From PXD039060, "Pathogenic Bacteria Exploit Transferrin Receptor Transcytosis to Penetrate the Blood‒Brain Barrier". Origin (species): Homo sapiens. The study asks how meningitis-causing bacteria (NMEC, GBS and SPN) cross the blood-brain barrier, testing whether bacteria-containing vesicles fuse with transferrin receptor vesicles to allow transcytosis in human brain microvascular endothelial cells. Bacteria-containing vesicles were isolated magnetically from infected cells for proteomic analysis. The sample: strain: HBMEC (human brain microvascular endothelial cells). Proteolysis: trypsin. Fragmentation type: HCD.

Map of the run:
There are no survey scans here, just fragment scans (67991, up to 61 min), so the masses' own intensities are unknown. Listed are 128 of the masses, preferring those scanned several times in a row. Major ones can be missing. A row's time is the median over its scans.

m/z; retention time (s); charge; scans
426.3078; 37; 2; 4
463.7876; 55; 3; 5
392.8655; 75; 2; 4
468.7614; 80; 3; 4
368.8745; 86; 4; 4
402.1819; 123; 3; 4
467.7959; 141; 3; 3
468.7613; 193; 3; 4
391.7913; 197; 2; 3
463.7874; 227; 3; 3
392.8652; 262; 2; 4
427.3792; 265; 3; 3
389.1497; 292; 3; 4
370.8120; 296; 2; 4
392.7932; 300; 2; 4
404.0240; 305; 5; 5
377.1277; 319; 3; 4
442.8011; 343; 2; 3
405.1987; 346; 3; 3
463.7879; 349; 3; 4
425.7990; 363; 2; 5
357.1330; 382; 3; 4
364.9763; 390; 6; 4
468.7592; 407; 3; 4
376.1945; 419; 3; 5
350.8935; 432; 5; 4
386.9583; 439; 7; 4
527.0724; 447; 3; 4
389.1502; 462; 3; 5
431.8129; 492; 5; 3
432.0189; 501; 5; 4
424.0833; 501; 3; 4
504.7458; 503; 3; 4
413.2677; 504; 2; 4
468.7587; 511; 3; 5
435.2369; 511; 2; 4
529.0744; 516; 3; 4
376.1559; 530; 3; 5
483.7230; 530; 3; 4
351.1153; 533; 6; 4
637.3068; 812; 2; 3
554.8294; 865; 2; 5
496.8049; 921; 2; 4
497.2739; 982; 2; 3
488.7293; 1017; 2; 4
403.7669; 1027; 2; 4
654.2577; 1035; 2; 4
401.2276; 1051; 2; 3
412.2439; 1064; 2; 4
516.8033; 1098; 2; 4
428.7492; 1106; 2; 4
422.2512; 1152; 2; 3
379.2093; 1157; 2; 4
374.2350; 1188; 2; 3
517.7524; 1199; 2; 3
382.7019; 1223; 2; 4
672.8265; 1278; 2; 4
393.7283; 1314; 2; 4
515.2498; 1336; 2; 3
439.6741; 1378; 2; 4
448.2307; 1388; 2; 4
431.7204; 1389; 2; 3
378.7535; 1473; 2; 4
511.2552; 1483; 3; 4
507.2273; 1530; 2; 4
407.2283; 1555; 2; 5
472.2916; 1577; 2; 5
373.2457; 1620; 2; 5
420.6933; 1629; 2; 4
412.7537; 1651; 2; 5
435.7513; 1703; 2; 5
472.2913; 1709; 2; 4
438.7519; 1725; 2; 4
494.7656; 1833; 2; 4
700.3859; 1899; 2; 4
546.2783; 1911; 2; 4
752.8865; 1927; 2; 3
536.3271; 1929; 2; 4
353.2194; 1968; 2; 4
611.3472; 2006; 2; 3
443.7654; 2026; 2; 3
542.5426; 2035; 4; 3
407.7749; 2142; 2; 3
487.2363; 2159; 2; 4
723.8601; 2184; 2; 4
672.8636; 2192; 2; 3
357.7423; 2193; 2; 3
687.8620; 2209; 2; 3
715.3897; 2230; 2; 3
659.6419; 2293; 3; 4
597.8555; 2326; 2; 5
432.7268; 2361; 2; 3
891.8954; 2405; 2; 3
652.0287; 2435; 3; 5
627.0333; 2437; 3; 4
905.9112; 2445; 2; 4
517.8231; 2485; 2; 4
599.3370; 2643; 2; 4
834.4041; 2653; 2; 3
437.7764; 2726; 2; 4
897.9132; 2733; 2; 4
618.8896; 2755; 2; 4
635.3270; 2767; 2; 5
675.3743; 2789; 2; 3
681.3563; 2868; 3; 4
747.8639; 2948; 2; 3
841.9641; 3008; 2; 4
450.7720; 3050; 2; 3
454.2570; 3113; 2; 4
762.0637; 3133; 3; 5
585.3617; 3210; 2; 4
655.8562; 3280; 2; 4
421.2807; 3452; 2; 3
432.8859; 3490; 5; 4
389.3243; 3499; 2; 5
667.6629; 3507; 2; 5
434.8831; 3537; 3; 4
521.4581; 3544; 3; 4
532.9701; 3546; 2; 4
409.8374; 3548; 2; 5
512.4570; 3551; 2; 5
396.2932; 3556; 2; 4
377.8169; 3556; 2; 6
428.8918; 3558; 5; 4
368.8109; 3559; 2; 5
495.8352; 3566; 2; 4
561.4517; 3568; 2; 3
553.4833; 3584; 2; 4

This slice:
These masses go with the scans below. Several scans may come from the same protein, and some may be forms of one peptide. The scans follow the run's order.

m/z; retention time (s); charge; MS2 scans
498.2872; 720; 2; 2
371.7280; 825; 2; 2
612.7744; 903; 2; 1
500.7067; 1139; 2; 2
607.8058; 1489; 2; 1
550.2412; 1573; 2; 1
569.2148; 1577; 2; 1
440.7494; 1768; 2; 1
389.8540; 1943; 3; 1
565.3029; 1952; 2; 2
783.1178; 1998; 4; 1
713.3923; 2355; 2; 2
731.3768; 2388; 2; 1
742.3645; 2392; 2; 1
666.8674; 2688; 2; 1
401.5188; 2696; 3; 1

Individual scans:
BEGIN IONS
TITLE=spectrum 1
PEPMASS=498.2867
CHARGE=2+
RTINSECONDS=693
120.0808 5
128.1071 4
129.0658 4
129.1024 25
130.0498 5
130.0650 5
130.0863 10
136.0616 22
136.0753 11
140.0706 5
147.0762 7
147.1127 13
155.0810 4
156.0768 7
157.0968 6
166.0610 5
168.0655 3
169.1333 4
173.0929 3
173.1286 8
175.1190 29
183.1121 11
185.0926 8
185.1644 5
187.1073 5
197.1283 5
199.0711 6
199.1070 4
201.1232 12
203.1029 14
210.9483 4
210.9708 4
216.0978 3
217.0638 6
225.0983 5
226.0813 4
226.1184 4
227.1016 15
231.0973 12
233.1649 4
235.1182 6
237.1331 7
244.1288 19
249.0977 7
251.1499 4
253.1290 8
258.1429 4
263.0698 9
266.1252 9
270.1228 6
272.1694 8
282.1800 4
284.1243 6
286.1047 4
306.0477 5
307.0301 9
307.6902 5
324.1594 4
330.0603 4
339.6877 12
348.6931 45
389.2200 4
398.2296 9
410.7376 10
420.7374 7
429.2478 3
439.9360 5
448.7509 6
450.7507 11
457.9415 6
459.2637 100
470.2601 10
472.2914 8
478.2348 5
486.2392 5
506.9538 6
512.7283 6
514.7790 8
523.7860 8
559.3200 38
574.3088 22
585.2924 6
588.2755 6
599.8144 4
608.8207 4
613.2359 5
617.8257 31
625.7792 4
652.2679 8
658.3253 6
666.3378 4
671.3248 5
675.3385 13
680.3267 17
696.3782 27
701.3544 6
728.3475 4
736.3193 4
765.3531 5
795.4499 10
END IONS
Top hit: VTVHSTPVR (0.99)
Peak identities:
| m/z | ion |
|---|---|
| 348.69 | y6++ |
| 559.32 | y5 |
| 175.12 | y1 |
| 696.38 | y6 |
| 339.69 | y6-H2O++ |
| 201.12 | b2 |
| 183.11 | b2-H2O |
| 795.45 | y7 |
| 398.23 | y7++ |
| 173.13 | a2 |
| 472.29 | y4 |
| 448.75 | y8++ |
| 282.18 | b3-H2O |
| 389.22 | y7-H2O++ |

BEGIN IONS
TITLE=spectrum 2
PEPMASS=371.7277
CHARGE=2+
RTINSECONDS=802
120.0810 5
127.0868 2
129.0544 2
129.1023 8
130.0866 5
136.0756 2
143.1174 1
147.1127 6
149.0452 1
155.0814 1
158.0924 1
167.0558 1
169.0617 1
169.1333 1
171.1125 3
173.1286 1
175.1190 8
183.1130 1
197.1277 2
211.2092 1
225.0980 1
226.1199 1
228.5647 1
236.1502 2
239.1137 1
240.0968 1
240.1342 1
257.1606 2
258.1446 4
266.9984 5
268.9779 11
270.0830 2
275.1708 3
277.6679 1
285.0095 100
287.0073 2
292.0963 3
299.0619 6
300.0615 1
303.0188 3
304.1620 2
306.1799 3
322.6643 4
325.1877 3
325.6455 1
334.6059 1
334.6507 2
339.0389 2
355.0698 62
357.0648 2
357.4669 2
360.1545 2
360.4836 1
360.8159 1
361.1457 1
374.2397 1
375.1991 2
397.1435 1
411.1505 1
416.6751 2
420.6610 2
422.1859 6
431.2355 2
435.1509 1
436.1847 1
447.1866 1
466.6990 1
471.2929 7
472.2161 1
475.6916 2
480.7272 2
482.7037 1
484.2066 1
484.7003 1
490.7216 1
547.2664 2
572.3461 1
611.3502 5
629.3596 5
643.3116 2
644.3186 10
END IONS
Top hit: LGTPVQK (0.90)
Peak identities:
| m/z | ion |
|---|---|
| 129.10 | y1-H2O |
| 471.29 | y4 |
| 147.11 | y1 |
| 130.09 | y1-NH3 |
| 629.36 | y6 |
| 611.35 | y6-H2O |
| 258.14 | y2-NH3 |
| 306.18 | y6-H2O++ |
| 275.17 | y2 |
| 171.11 | b2 |
| 257.16 | y2-H2O |
| 236.15 | y4++ |
| 143.12 | a2 |
| 277.67 | y5-H2O++ |
| 374.24 | y3 |

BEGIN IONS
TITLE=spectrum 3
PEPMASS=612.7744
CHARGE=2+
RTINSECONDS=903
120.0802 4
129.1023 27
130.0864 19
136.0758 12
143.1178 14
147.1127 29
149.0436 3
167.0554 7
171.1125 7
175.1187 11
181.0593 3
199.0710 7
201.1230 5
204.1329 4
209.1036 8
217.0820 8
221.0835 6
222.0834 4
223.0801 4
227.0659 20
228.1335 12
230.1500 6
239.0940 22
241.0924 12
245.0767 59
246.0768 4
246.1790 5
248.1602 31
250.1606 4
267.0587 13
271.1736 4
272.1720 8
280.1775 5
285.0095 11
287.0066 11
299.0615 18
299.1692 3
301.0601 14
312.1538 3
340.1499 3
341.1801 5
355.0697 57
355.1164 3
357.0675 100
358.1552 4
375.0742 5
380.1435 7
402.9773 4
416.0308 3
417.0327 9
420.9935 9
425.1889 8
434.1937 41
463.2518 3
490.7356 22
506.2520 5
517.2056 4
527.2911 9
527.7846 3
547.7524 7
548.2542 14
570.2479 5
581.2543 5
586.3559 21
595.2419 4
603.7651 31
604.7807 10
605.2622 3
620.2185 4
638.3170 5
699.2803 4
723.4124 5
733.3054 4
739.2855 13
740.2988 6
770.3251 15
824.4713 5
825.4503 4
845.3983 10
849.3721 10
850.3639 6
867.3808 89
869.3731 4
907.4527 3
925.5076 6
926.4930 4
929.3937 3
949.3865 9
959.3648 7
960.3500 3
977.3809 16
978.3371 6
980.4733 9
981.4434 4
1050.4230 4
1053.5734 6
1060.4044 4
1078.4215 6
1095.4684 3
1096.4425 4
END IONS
Top hit: EDLPAENGETK with a sodium ion in place of a proton (+21.982 Da) (unlocalised) (0.90)
Peak identities:
| m/z | ion |
|---|---|
| 867.38 | y8 |
| 245.08 | b2 |
| 434.19 | y8++ |
| 603.77 | prec-H2O++ |
| 248.16 | y2 |
| 147.11 | y1 |
| 129.10 | y1-H2O |
| 490.74 | y9++ |
| 227.07 | b2-H2O |
| 130.09 | y1-NH3 |
| 977.38 | b9 |
| 770.33 | y7 |
| 548.25 | y10++ |
| 849.37 | y8-H2O |
| 980.47 | y9 |
| 949.39 | a9 |
| 217.08 | a2 |
| 425.19 | y8-H2O++ |
| 959.36 | b9-H2O |
| 230.15 | y2-H2O |
| 1078.42 | b10 |
| 340.15 | b3-H2O |
| 960.35 | b9-NH3 |

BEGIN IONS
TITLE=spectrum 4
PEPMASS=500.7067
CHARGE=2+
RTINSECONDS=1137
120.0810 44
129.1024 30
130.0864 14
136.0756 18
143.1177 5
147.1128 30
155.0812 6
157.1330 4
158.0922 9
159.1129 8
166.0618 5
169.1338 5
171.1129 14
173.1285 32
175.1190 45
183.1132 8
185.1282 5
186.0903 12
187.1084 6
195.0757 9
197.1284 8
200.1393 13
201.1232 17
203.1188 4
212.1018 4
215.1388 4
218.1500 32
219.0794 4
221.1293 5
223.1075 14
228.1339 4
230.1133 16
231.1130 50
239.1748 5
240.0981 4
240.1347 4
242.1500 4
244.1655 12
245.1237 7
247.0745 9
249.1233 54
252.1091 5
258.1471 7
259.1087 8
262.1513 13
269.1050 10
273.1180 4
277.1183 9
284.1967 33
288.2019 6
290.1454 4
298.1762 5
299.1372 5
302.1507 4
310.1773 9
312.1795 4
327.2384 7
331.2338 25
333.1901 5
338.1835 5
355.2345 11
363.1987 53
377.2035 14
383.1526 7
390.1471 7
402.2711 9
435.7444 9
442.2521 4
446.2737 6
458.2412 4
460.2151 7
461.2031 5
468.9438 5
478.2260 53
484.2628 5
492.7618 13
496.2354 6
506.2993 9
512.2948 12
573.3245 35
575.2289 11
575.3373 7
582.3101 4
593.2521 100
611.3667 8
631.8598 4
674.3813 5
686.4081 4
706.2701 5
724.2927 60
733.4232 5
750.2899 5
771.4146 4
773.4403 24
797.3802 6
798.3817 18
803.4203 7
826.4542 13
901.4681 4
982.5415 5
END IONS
Top hit: EFMDDTSR (0.99)
Peak identities:
| m/z | ion |
|---|---|
| 593.25 | y5 |
| 724.29 | y6 |
| 249.12 | a2 |
| 363.20 | y3 |
| 478.23 | y4 |
| 175.12 | y1 |
| 120.08 | F immonium |
| 262.15 | y2 |
| 277.12 | b2 |
| 158.09 | y1-NH3 |
| 259.11 | b2-H2O |
| 460.22 | y4-H2O |
| 390.15 | b3-H2O |
| 245.12 | y2-NH3 |
| 461.20 | y4-NH3 |

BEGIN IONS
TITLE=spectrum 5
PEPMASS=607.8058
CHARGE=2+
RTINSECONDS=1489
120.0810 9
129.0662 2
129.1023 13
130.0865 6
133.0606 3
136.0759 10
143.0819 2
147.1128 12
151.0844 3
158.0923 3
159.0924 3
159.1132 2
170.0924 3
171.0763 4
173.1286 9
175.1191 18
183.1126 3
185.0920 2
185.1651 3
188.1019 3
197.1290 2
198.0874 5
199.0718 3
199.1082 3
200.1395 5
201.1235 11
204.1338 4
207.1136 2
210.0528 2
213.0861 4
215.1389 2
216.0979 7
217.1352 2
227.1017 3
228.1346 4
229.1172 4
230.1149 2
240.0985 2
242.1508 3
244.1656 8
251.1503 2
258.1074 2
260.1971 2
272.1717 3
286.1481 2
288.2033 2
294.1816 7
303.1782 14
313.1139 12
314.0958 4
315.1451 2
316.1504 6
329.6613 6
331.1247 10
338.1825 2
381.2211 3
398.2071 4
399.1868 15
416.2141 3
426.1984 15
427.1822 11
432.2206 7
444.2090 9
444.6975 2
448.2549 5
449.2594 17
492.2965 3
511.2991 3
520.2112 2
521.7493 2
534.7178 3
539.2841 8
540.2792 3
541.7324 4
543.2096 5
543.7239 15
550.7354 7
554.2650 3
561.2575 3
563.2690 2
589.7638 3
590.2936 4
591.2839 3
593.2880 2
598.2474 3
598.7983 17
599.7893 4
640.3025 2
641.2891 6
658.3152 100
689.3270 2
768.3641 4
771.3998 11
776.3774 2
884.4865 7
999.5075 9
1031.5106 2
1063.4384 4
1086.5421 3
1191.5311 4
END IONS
Top hit: QSDLIPEEQR (0.99)
Peak identities:
| m/z | ion |
|---|---|
| 658.32 | y5 |
| 175.12 | y1 |
| 598.80 | prec-H2O++ |
| 426.20 | b4-H2O |
| 303.18 | y2 |
| 313.11 | b3-H2O |
| 427.18 | b4-NH3 |
| 771.40 | y6 |
| 201.12 | int(DL-CO) |
| 331.12 | b3 |
| 444.21 | b4 |
| 999.51 | y8 |
| 539.28 | b5-H2O |
| 216.10 | b2 |
| 432.22 | y3 |
| 884.49 | y7 |
| 329.66 | y5++ |
| 316.15 | int(SDL) |
| 641.29 | y5-NH3 |
| 198.09 | b2-H2O |
| 229.12 | int(DL) |
| 314.10 | b3-NH3 |
| 1086.54 | y9 |
| 416.21 | a4 |
| 199.07 | b2-NH3 |
| 188.10 | a2 |
| 227.10 | int(PE) |
| 158.09 | y1-NH3 |
| 561.26 | y4 |
| 199.11 | int(PE-CO) |
| 240.10 | int(EQ-H2O) |
| 640.30 | y5-H2O |
| 258.11 | int(EQ) |
| 286.15 | y2-NH3 |
| 230.11 | int(EQ-CO) |

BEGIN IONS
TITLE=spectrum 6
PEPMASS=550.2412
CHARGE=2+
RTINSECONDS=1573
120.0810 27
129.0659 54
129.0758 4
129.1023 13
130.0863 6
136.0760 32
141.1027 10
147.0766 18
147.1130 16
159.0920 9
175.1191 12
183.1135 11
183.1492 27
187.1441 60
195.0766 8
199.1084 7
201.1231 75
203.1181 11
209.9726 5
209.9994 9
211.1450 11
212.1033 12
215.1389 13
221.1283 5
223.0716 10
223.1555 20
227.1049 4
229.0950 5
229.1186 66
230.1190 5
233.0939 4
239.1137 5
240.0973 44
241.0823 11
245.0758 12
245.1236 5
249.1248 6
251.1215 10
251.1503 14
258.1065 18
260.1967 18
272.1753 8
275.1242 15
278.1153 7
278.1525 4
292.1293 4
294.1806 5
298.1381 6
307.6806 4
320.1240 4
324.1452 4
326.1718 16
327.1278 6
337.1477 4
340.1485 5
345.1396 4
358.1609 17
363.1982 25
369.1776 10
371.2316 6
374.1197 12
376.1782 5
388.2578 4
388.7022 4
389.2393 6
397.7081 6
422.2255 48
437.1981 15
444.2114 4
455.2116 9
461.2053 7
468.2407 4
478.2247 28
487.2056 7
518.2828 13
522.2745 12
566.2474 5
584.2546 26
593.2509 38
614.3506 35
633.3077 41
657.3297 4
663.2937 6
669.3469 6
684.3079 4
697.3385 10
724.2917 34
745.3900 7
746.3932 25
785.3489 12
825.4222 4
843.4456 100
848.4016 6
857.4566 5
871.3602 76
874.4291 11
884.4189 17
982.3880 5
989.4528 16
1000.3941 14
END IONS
Compared with scan 4, this peptide measures about 99.07 Da heavier. Recurring here: scan 4's y1, y3, y4, y5 and y6.
Top hit: VEFMDDTSR (0.99)
Peak identities:
| m/z | ion |
|---|---|
| 871.36 | y7 |
| 201.12 | a2 |
| 229.12 | b2 |
| 593.25 | y5 |
| 724.29 | y6 |
| 478.22 | y4 |
| 120.08 | F immonium |
| 363.20 | y3 |
| 1000.39 | y8 |
| 175.12 | y1 |
| 982.39 | y8-H2O |
| 245.12 | y2-NH3 |
Another precursor seems to contribute: EQPLDEELK (2+, m/z 550.78): y1 147.11, b2 258.11, y2 260.20, y3 389.24, b4 468.24, y4 518.28, y5 633.31, y6 746.39, y7 843.45

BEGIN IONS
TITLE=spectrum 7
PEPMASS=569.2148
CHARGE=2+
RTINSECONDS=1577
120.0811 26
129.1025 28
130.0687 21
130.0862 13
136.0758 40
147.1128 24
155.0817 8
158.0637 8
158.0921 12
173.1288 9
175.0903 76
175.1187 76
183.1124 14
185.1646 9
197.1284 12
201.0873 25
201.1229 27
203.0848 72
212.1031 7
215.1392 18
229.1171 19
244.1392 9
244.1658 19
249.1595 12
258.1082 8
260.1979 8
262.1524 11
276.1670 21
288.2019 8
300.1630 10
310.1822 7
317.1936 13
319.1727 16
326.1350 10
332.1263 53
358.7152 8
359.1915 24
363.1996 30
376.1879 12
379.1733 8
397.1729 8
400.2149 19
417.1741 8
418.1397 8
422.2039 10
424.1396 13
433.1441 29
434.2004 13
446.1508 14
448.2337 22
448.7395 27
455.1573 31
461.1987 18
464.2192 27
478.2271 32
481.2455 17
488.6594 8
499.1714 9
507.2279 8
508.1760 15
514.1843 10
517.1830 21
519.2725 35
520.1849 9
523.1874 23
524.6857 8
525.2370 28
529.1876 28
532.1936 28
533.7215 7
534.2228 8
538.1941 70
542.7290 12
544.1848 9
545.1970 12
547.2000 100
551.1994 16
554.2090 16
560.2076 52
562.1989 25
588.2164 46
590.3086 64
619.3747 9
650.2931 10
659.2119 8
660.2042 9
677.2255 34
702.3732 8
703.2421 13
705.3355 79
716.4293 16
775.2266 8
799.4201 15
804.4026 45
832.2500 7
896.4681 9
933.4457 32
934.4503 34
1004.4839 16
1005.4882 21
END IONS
Against scan 6, the neutral mass is about 37.95 Da heavier. Recurring here: scan 6's b2, y1, y3 and y4.
Top hit: VEFMDDTSR with a calcium ion in place of two protons (+37.947 Da); the site is not settled (0.90)
Peak identities:
| m/z | ion |
|---|---|
| 175.12 | y1 |
| 560.21 | prec-H2O++ |
| 478.23 | y4 |
| 455.16 | y7++ |
| 363.20 | y3 |
| 201.12 | a2 |
| 120.08 | F immonium |
| 229.12 | b2 |
| 461.20 | y4-NH3 |
| 446.15 | y7-H2O++ |
| 376.19 | b3 |
| 158.09 | y1-NH3 |
| 262.15 | y2 |
| 660.20 | b5 |
| 244.14 | y2-H2O |
| 507.23 | b4 |
| 775.23 | b6 |

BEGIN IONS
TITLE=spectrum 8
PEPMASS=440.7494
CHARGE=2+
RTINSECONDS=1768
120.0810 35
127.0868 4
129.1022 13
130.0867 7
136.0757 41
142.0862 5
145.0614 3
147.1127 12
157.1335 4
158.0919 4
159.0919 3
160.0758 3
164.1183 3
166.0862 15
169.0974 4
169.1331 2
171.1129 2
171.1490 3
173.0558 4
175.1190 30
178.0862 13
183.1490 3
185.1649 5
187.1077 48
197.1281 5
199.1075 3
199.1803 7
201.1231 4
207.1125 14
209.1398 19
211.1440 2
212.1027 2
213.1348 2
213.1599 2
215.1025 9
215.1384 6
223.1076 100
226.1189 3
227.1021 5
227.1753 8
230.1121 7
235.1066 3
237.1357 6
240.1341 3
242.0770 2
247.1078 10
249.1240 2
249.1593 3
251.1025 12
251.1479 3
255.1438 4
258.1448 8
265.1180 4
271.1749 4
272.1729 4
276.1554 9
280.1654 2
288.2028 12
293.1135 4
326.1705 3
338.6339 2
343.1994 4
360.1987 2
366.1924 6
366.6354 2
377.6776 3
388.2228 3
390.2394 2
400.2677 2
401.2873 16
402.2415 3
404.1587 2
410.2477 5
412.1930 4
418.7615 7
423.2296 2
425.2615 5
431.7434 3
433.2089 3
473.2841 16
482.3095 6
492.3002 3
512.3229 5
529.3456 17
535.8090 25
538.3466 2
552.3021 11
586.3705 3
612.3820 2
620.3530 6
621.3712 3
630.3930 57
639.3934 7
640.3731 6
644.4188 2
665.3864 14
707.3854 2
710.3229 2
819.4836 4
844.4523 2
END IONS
Top hit: SYTQLLR (0.98)
Peak identities:
| m/z | ion |
|---|---|
| 223.11 | a2 |
| 630.39 | y5 |
| 136.08 | Y immonium |
| 175.12 | y1 |
| 529.35 | y4 |
| 401.29 | y3 |
| 251.10 | b2 |
| 288.20 | y2 |
| 512.32 | y4-NH3 |
| 158.09 | y1-NH3 |
| 271.17 | y2-NH3 |
| 343.20 | int(TQL) |
| 388.22 | y6-H2O++ |
| 431.74 | prec-H2O++ |
| 612.38 | y5-H2O |

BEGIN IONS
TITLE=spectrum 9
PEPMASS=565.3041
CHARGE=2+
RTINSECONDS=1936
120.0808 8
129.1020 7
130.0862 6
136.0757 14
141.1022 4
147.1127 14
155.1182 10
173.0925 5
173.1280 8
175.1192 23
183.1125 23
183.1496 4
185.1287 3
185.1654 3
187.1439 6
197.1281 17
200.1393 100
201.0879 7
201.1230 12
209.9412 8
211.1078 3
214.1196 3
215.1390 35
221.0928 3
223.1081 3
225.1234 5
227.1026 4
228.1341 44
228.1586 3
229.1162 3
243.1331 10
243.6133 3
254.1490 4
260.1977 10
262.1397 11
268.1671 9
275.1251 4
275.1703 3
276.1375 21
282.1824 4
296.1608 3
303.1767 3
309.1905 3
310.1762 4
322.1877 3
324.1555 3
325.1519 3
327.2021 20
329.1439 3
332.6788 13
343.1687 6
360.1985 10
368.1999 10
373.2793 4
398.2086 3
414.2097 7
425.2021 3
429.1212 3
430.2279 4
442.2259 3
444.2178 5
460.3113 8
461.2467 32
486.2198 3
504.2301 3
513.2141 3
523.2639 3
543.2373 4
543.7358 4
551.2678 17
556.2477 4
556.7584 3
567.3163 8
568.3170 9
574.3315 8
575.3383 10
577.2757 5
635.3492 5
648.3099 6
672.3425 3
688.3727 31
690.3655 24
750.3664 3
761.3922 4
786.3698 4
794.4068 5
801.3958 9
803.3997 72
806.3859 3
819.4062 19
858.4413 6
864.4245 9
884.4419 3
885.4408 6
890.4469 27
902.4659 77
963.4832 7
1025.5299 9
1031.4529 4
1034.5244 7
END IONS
Top hit: NLVDNITGQR (0.99)
Peak identities:
| m/z | ion |
|---|---|
| 200.14 | a2 |
| 902.47 | y8 |
| 803.40 | y7 |
| 228.13 | b2 |
| 215.14 | int(IT) |
| 461.25 | y4 |
| 688.37 | y6 |
| 175.12 | y1 |
| 327.20 | b3 |
| 197.13 | int(IT-H2O) |
| 360.20 | y3 |
| 574.33 | y5 |
| 343.17 | y3-NH3 |
| 187.14 | int(IT-CO) |
| 885.44 | y8-NH3 |
| 444.22 | y4-NH3 |
| 786.37 | y7-NH3 |
| 310.18 | b3-NH3 |
| 442.23 | b4 |
| 329.14 | int(VDN) |
| 211.11 | b2-NH3 |
| 303.18 | y2 |
| 425.20 | b4-NH3 |
| 309.19 | b3-H2O |

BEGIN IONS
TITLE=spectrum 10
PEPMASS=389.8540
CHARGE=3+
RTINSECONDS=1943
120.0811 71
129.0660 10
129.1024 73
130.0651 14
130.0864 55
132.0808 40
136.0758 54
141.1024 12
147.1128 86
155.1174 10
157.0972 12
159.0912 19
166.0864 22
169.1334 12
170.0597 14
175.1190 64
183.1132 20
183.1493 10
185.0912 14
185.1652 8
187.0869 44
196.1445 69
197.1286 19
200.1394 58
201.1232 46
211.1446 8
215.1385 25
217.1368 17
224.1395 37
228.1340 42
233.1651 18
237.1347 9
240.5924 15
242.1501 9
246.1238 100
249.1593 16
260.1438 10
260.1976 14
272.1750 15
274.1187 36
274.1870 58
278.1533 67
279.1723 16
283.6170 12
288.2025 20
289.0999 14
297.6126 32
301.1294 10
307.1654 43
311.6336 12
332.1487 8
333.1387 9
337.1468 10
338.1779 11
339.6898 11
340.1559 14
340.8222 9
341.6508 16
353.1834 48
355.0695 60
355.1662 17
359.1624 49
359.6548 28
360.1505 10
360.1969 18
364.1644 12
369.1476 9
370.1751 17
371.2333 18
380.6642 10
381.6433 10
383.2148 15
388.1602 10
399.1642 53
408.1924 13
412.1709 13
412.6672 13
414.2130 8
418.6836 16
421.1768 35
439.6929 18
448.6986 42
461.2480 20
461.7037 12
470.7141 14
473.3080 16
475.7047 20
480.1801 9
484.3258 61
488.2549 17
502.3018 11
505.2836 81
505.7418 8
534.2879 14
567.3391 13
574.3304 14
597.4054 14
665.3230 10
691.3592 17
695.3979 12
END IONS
Top hit: NLVDNITGQR + a calcium ion in place of two protons (+37.947 Da) (site open) (0.40)
Peak identities:
| m/z | ion |
|---|---|
| 175.12 | y1 |
| 200.14 | a2 |
| 228.13 | b2 |
| 421.18 | y7++ |
| 461.25 | y4 |
| 360.20 | y3 |
| 574.33 | y5 |
| 470.71 | y8++ |
| 412.17 | y7-H2O++ |
| 412.67 | y7-NH3++ |
| 461.70 | y8-H2O++ |
| 480.18 | b4 |

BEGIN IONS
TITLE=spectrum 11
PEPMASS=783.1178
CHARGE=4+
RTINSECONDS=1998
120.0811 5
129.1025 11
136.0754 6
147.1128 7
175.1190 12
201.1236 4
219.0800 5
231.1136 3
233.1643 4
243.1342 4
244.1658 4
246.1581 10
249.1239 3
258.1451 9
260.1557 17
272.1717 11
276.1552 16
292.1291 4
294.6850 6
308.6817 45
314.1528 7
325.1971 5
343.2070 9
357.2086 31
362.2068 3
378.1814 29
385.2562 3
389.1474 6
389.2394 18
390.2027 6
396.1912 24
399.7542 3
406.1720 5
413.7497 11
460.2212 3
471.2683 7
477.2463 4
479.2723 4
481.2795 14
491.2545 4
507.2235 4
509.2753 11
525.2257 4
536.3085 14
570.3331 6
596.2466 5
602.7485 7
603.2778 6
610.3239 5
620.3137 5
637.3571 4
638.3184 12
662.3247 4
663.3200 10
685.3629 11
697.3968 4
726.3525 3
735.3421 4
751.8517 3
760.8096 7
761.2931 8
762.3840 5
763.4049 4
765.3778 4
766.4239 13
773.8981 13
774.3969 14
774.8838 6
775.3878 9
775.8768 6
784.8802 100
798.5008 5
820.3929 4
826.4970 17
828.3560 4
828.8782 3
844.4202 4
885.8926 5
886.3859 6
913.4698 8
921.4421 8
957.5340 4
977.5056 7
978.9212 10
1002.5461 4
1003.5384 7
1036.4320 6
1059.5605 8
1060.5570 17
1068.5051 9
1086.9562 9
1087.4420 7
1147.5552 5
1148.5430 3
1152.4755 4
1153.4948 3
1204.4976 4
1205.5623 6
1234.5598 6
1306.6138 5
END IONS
Top hit: PARPPPPIMTDGEDADYTHFTNQQSSTR (0.99)
Peak identities:
| m/z | ion |
|---|---|
| 308.68 | b6++ |
| 357.21 | b7++ |
| 260.16 | b5++ |
| 826.50 | b8 |
| 175.12 | y1 |
| 413.75 | b8++ |
| 978.92 | y17++ |
| 1068.51 | y9 |
| 1086.96 | y19++ |
| 921.44 | y8 |
| 136.08 | Y immonium |
| 1036.43 | y18++ |
| 1205.56 | y10 |
| 325.20 | b3 |
| 120.08 | F immonium |
| 798.50 | a8 |
| 885.89 | y15++ |
| 1306.61 | y11 |
| 820.39 | y7 |
| 1152.48 | y20++ |
| 735.34 | y12++ |
| 479.27 | b9++ |
| 957.53 | b9 |

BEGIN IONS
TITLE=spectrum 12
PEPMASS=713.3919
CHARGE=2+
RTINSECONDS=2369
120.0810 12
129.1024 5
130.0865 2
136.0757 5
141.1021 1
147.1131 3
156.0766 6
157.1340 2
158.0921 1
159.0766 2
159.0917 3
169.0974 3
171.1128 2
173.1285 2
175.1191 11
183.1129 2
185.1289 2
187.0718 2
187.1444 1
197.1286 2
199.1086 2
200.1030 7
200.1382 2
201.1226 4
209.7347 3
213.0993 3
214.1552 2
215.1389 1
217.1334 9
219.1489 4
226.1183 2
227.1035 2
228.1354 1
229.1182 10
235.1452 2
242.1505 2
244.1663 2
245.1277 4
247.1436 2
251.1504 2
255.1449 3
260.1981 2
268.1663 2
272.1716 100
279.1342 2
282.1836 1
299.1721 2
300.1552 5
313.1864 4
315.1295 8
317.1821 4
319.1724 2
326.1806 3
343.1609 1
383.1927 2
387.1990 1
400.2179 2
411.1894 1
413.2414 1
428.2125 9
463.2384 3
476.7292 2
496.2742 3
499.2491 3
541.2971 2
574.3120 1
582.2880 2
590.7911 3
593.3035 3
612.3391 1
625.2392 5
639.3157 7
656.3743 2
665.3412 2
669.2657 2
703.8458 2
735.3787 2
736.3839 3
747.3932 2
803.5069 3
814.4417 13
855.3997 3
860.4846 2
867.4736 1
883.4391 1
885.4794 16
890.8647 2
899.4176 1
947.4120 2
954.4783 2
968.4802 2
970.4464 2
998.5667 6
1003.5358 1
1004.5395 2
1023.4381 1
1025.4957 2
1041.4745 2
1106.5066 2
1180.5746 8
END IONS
Top hit: LDAQLATGGIVDPR (0.99)
Peak identities:
| m/z | ion |
|---|---|
| 272.17 | y2 |
| 885.48 | y9 |
| 814.44 | y8 |
| 175.12 | y1 |
| 229.12 | b2 |
| 428.21 | b4 |
| 315.13 | int(DAQ) |
| 200.10 | int(AQ) |
| 998.57 | y10 |
| 300.16 | b3 |
| 201.12 | a2 |
| 313.19 | int(AQL) |
| 255.14 | y2-NH3 |
| 185.13 | int(LA) |
| 656.37 | y6 |
| 242.15 | int(QL) |
| 400.22 | a4 |
| 187.07 | int(DA) |
| 159.08 | int(TG) |
| 541.30 | b5 |
| 171.11 | int(GI) |
| 157.13 | int(LA-CO) |
| 214.16 | int(QL-CO) |
| 612.34 | b6 |
| 867.47 | y9-H2O |
| 228.14 | int(GGI) |
| 158.09 | y1-NH3 |
| 387.20 | y3 |
| 411.19 | b4-NH3 |

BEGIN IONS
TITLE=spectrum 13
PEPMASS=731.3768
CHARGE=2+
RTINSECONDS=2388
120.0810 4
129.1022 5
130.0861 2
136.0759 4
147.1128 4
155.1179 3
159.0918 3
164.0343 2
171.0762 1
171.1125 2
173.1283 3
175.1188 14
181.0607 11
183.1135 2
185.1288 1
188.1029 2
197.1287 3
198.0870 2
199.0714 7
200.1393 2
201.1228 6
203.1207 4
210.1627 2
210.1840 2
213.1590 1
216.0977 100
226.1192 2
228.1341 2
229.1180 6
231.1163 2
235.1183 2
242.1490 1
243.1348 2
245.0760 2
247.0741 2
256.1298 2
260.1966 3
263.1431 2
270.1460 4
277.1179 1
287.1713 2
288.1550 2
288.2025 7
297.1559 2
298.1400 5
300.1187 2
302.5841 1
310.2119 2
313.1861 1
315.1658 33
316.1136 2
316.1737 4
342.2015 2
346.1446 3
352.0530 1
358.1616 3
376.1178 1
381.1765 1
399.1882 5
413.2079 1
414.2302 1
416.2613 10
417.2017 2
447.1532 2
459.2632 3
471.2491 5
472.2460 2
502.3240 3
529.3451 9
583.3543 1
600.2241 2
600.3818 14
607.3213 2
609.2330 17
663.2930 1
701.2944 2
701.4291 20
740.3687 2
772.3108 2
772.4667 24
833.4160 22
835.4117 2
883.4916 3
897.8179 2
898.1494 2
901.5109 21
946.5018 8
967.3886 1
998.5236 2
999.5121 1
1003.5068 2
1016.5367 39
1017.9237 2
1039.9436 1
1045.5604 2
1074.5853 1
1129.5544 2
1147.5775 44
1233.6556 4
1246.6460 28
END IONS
Top hit: SQVMDEATALQLR (0.99)
Peak identities:
| m/z | ion |
|---|---|
| 216.10 | b2 |
| 1147.58 | y10 |
| 1016.54 | y9 |
| 315.17 | b3 |
| 1246.65 | y11 |
| 772.47 | y7 |
| 901.51 | y8 |
| 701.43 | y6 |
| 175.12 | y1 |
| 600.38 | y5 |
| 416.26 | y3 |
| 529.35 | y4 |
| 288.20 | y2 |
| 199.07 | b2-NH3 |
| 298.14 | b3-NH3 |
| 203.12 | int(VM-CO) |
| 883.49 | y8-H2O |
| 346.14 | int(VMD) |
| 316.11 | int(DEA) |
| 198.09 | b2-H2O |
| 247.07 | int(MD) |
| 297.16 | b3-H2O |
| 998.52 | y9-H2O |
| 231.12 | int(VM) |
| 188.10 | a2 |
| 228.13 | int(QV) |
| 287.17 | a3 |
| 245.08 | int(DE) |
| 200.14 | int(QV-CO) |
| 447.15 | int(MDEA) |
| 242.15 | int(LQ) |
| 185.13 | int(AL) |
| 376.12 | int(MDE) |
| 583.35 | y5-NH3 |
| 313.19 | int(ALQ) |
| 999.51 | y9-NH3 |

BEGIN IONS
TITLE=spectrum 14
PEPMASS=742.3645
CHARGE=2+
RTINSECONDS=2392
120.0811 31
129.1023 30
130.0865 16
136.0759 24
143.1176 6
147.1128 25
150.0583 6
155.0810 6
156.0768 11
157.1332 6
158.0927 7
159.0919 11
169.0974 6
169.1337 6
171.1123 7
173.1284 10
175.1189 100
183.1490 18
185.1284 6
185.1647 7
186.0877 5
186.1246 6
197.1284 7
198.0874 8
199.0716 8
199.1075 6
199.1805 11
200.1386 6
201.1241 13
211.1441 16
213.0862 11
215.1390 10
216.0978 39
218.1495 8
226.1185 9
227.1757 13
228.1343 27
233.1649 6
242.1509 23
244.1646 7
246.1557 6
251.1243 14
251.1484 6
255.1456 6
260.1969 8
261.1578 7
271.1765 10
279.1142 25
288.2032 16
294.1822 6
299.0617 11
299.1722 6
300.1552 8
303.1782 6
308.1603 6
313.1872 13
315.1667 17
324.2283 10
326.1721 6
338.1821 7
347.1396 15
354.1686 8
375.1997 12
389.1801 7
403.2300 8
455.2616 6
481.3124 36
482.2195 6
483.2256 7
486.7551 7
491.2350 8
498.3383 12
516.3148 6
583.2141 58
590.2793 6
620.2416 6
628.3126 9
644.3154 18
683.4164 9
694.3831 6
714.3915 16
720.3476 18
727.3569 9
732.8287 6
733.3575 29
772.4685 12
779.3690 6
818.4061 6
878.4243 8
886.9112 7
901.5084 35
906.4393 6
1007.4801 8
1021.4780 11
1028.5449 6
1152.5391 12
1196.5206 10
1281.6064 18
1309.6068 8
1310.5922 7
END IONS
Compared with scan 13, this peptide measures about 21.98 Da heavier. The peaks in common include that scan's b2, b3, y1, y2, y7 and y8.
Top hit: SQVMDEATALQLR plus a sodium ion in place of a proton (+21.982 Da), site not determined (0.90)
Peak identities:
| m/z | ion |
|---|---|
| 175.12 | y1 |
| 583.21 | b5 |
| 216.10 | b2 |
| 901.51 | y8 |
| 733.36 | prec-H2O++ |
| 1281.61 | a12 |
| 315.17 | b3 |
| 288.20 | y2 |
| 313.19 | int(ALQ) |
| 1152.54 | y10-NH3 |
| 772.47 | y7 |
| 271.18 | y2-NH3 |
| 1196.52 | b11 |
| 683.42 | y6-H2O |
| 198.09 | b2-H2O |
| 1309.61 | b12 |
| 199.07 | b2-NH3 |
| 158.09 | y1-NH3 |

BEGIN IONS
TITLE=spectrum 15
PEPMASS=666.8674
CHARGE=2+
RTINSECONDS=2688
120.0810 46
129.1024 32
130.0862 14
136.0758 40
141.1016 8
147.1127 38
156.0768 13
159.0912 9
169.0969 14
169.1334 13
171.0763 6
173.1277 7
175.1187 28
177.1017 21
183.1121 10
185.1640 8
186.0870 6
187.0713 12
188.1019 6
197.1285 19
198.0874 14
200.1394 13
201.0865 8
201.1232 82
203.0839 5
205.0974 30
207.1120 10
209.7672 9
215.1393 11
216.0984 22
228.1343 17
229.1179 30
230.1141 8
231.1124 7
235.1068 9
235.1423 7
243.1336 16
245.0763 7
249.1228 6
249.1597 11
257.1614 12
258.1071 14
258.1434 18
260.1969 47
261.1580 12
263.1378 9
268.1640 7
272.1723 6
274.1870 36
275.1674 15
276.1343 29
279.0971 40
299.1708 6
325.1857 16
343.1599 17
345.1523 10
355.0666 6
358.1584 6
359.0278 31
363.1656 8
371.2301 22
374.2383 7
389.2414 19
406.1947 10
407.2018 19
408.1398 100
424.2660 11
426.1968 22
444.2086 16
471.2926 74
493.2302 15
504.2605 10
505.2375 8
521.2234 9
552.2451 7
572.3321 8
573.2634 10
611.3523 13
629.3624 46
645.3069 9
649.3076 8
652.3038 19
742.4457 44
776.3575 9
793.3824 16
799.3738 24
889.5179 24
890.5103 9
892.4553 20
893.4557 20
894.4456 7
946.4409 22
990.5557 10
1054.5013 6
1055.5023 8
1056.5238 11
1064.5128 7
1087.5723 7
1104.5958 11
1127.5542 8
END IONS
Against scan 2, this peptide measures about 590.28 Da heavier. Recurring here: that scan's y1, y2, y3, y4 and y6.
Top hit: DINTFLGTPVQK (0.90)
Peak identities:
| m/z | ion |
|---|---|
| 201.12 | a2 |
| 471.29 | y4 |
| 120.08 | F immonium |
| 629.36 | y6 |
| 742.45 | y7 |
| 147.11 | y1 |
| 129.10 | y1-H2O |
| 229.12 | b2 |
| 889.52 | y8 |
| 426.20 | b4-H2O |
| 258.14 | y2-NH3 |
| 343.16 | b3 |
| 325.19 | int(PVQ) |
| 444.21 | b4 |
| 275.17 | y2 |
| 130.09 | y1-NH3 |
| 611.35 | y6-H2O |
| 257.16 | y2-H2O |
| 1104.60 | y10 |
| 345.15 | int(NTF-H2O) |
| 990.56 | y9 |
| 573.26 | b5-H2O |
| 572.33 | y5 |
| 363.17 | int(NTF) |
| 1087.57 | y10-NH3 |
| 374.24 | y3 |

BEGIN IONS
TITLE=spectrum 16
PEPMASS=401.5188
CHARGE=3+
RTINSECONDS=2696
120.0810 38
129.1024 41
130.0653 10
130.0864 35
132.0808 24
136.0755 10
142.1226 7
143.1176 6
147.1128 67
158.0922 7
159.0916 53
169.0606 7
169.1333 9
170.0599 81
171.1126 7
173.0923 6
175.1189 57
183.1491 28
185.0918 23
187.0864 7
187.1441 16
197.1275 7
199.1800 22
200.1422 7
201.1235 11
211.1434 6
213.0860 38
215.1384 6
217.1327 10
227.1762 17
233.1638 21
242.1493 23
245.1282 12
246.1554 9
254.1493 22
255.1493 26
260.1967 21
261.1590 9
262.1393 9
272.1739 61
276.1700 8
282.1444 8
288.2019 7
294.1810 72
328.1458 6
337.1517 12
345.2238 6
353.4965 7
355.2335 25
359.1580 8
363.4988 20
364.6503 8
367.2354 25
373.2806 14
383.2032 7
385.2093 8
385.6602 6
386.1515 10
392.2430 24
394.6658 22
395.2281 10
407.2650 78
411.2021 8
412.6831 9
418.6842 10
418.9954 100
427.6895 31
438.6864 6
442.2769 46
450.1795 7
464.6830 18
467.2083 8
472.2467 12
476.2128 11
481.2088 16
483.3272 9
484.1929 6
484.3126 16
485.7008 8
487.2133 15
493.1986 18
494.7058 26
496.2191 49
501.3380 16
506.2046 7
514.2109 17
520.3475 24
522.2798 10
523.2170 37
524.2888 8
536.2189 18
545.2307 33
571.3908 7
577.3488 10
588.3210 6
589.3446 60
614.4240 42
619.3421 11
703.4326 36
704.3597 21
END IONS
Top hit: LTAEDLFEAR and a calcium ion in place of two protons (+37.947 Da), position not fixed by the fragments (0.30)
Peak identities:
| m/z | ion |
|---|---|
| 175.12 | y1 |
| 120.08 | F immonium |
| 545.23 | y9++ |
| 494.71 | y8++ |
| 394.67 | y6++ |
| 536.22 | y9-H2O++ |
| 187.14 | a2 |
| 386.15 | y6-NH3++ |
| 246.16 | y2 |
| 485.70 | y8-H2O++ |
| 450.18 | y7-H2O++ |
| 158.09 | y1-NH3 |
| 197.13 | b2-H2O |
| 215.14 | b2 |
| 385.66 | y6-H2O++ |

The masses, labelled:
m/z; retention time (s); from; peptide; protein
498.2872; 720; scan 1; VTVHSTPVR; GTSE1
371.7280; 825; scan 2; LGTPVQK; MKI67
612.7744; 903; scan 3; EDLPAENGETK plus a sodium ion in place of a proton (+21.982 Da), site not determined; HMGN1
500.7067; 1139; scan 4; EFMDDTSR; RPS28
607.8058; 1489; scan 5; QSDLIPEEQR; PLEC
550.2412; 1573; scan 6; VEFMDDTSR; RPS28
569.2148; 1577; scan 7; VEFMDDTSR with a calcium ion in place of two protons (+37.947 Da); the site is not settled; RPS28
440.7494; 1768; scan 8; SYTQLLR; PLEC (or a close relative)
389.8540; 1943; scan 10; NLVDNITGQR with a calcium ion in place of two protons (+37.947 Da); the site is not settled (only a guess); PLEC, if the peptide is right
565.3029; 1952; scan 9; NLVDNITGQR; PLEC
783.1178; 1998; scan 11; PARPPPPIMTDGEDADYTHFTNQQSSTR; CCDC50
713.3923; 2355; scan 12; LDAQLATGGIVDPR; PLEC
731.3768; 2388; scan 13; SQVMDEATALQLR; PLEC
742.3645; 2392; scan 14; SQVMDEATALQLR + a sodium ion in place of a proton (+21.982 Da) (site open); PLEC
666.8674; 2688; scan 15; DINTFLGTPVQK; MKI67
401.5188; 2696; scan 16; LTAEDLFEAR plus a calcium ion in place of two protons (+37.947 Da), site not determined (only a guess); PLEC, if the peptide is right

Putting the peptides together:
- Scans 2 and 15: 2 peptides of Proliferation marker protein Ki-67 (MKI67, P46013). These scans cover residues 1794-1805 of its 3256 residues.
- Scans 4, 6 and 7: 2 peptides of Small ribosomal subunit protein eS28 (RPS28, P62857). These scans cover residues 32-40 of its 69 residues.
- Scans 5, 8, 9, 12, 13 and 14: 5 peptides of Plectin (PLEC, Q15149). These scans cover residues 3729-3738, 3937-3950, 3993-3999, 4037-4049 and 4438-4447 of its 4684 residues. 1 of the peptides could also come from a close relative. Scans 10 and 16 may belong here too.